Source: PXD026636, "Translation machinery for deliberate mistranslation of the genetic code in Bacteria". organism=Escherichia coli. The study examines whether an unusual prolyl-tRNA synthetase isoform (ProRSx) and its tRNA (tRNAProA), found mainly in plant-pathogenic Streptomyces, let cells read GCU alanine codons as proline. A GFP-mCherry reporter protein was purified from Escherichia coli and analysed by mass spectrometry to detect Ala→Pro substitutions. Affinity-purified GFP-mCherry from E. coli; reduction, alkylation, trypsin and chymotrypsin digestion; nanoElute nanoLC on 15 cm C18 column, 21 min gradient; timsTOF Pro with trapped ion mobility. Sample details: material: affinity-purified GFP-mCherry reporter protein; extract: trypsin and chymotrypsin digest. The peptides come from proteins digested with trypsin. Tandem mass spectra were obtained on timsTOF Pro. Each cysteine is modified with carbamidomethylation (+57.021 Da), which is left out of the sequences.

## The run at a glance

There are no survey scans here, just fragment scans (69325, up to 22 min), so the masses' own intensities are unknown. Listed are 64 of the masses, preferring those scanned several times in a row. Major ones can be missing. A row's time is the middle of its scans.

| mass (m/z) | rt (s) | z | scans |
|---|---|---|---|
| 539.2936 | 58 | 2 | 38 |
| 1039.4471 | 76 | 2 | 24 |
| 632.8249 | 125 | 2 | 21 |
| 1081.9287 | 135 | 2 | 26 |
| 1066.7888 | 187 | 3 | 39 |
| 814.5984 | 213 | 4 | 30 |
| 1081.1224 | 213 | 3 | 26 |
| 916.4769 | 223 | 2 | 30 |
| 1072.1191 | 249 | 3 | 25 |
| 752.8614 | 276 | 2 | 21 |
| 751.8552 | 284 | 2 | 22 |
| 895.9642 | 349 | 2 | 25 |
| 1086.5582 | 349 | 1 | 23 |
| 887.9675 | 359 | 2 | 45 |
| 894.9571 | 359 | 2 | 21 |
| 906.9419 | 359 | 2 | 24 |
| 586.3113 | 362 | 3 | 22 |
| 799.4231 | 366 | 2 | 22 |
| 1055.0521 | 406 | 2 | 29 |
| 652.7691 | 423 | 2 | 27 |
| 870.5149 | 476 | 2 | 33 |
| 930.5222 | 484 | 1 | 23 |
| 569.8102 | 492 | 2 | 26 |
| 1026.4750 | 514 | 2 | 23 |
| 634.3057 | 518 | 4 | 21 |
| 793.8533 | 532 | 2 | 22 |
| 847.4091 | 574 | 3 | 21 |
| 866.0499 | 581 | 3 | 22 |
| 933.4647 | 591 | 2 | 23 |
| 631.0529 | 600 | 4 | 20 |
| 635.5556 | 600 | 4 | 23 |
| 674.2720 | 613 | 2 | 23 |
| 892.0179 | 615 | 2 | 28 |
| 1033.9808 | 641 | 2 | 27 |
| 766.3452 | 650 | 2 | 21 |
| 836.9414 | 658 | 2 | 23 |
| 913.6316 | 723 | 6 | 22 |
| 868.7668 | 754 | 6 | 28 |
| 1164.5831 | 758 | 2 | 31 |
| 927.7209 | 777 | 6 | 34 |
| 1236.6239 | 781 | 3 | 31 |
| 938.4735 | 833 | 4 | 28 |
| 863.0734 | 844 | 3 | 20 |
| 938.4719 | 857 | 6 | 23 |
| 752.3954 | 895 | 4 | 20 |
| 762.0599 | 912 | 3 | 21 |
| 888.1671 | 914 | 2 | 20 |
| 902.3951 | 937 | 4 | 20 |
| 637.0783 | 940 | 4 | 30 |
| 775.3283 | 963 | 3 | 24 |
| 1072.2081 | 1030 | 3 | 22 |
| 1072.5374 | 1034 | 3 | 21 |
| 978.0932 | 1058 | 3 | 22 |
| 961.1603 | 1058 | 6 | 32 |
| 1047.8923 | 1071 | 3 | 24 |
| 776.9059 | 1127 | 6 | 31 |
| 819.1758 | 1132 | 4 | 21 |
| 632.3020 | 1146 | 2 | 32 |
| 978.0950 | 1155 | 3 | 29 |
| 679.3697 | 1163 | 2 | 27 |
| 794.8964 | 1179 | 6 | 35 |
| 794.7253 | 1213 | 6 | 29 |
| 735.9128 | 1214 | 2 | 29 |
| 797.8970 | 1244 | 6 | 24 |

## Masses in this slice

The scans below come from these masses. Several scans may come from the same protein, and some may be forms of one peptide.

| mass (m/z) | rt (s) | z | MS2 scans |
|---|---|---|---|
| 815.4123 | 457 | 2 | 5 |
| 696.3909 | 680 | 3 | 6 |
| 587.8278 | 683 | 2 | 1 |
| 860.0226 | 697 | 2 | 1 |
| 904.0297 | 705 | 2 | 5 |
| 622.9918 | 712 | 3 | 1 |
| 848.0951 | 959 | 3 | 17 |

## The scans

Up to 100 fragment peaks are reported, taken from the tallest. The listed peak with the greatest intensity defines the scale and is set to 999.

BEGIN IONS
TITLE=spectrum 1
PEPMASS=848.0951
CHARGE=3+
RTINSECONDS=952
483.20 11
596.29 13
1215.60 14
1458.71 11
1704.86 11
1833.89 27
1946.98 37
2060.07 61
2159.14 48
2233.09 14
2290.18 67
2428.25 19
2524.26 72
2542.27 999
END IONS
Top hit: DHMVLLEVVTAAGITHGMDELYK
Reliability: about even, 40%
Other candidates: something else (about even, 60%)
Fragment matches: y16 at 1704.86, y17 at 1833.89, y18 at 1946.98, y19 at 2060.07, y20 at 2159.14, y21 at 2290.18, b4 at 483.20, b5 at 596.29, b21 at 2233.09, parent at 2542.27

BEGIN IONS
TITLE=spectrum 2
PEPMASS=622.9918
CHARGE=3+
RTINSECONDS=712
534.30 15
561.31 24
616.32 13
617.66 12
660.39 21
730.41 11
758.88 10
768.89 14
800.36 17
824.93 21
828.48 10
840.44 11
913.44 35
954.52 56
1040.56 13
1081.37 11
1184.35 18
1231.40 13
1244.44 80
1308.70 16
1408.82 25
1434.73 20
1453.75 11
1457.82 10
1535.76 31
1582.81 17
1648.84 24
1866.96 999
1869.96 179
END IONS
Top hit: FALTHDDLPQLQHFGK
Reliability: highly likely, 90%
Source protein: Pyridoxal phosphate phosphatase YbhA (ybhA, P21829)
Fragment matches: y5 at 616.32, y8 at 954.52, y9²⁺ at 534.30, y12 at 1434.73, y13 at 1535.76, y14 at 1648.84, y14²⁺ at 824.93, b7 at 800.36, b8 at 913.44, b13²⁺ at 758.88, y7-NH3 at 840.44, parent at 1866.96

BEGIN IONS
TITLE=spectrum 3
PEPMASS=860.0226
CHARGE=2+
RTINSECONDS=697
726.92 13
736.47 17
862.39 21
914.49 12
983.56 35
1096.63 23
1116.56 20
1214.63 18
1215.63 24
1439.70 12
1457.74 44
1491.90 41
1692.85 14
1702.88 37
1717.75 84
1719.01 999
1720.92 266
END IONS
Top hit: LNPGLKLPSQNIAVVR
Reliability: about even, 60%
Other candidates: something else (about even, 40%)
Source protein: Phosphate-binding protein PstS (pstS, P0AG82), if the peptide is right
Fragment matches: y9 at 983.56, y10 at 1096.63, y14 at 1491.90, b7 at 736.47

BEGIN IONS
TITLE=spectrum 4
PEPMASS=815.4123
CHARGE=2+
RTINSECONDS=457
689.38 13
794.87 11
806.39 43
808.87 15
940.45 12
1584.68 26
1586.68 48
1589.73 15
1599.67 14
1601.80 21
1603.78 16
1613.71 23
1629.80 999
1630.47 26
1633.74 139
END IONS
Top hit: no reliable match

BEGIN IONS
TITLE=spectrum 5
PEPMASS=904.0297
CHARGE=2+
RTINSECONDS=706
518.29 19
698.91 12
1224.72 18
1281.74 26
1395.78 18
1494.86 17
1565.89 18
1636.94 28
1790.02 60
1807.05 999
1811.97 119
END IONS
Top hit: AVAAVNGPIAQALIGKDAK
Reliability: highly likely, 90%
Source protein: Enolase (eno, P0A6Q1)
Fragment matches: y5 at 518.29, y12 at 1224.72, y13 at 1281.74, y14 at 1395.78, y15 at 1494.86, y16 at 1565.89, y17 at 1636.94

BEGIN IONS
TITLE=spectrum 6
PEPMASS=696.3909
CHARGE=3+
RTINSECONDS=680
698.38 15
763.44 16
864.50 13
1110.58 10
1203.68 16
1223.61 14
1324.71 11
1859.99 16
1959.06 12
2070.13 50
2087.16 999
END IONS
Top hit: unknown

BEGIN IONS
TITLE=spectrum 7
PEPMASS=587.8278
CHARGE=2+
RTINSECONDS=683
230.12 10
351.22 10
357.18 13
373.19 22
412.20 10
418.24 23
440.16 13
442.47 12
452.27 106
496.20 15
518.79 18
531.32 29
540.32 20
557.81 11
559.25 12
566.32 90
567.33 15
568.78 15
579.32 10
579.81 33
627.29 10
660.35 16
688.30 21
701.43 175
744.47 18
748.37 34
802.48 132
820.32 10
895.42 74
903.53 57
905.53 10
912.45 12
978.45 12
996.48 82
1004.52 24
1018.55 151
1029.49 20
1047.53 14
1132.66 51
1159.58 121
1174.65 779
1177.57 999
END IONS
Top hit: (carb)-LDTTGLIDRK
Reliability: highly likely, 90%
Source protein: 3-oxoacyl-[acyl-carrier-protein] synthase 1 (fabB, P0A953)
Fragment matches: y3 at 418.24, y4 at 531.32, y6 at 701.43, y6²⁺ at 351.22, y7 at 802.48, y8 at 903.53, y8²⁺ at 452.27, y9 at 1018.55, parent-NH3²⁺ at 579.32, parent at 1174.65

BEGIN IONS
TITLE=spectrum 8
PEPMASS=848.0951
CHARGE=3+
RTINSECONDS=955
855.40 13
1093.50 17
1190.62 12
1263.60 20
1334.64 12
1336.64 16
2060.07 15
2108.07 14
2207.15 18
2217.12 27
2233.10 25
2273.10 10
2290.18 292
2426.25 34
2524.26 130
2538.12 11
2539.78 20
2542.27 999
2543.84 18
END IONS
Top hit: DHMVLLEVVTAAGITHGMDELYK
Reliability: about even, 40%
Other candidates: something else (about even, 60%)
Fragment matches: y7 at 855.40, y9 at 1093.50, y11 at 1263.60, y12 at 1334.64, y19 at 2060.07, y21 at 2290.18, b21 at 2233.10, b11-H2O at 1190.62, parent at 2542.27

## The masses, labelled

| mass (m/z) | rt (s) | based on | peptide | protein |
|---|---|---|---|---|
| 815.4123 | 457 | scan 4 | not assigned | - |
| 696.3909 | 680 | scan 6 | not assigned | - |
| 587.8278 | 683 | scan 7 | (carb)-LDTTGLIDRK | fabB |
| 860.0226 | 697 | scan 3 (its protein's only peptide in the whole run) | LNPGLKLPSQNIAVVR (uncertain) | pstS, if the peptide is right (rests on one peptide) |
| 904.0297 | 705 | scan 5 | AVAAVNGPIAQALIGKDAK | eno |
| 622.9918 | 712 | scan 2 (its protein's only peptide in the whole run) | FALTHDDLPQLQHFGK | ybhA (rests on one peptide) |
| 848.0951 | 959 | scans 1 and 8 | DHMVLLEVVTAAGITHGMDELYK (only a guess) | - |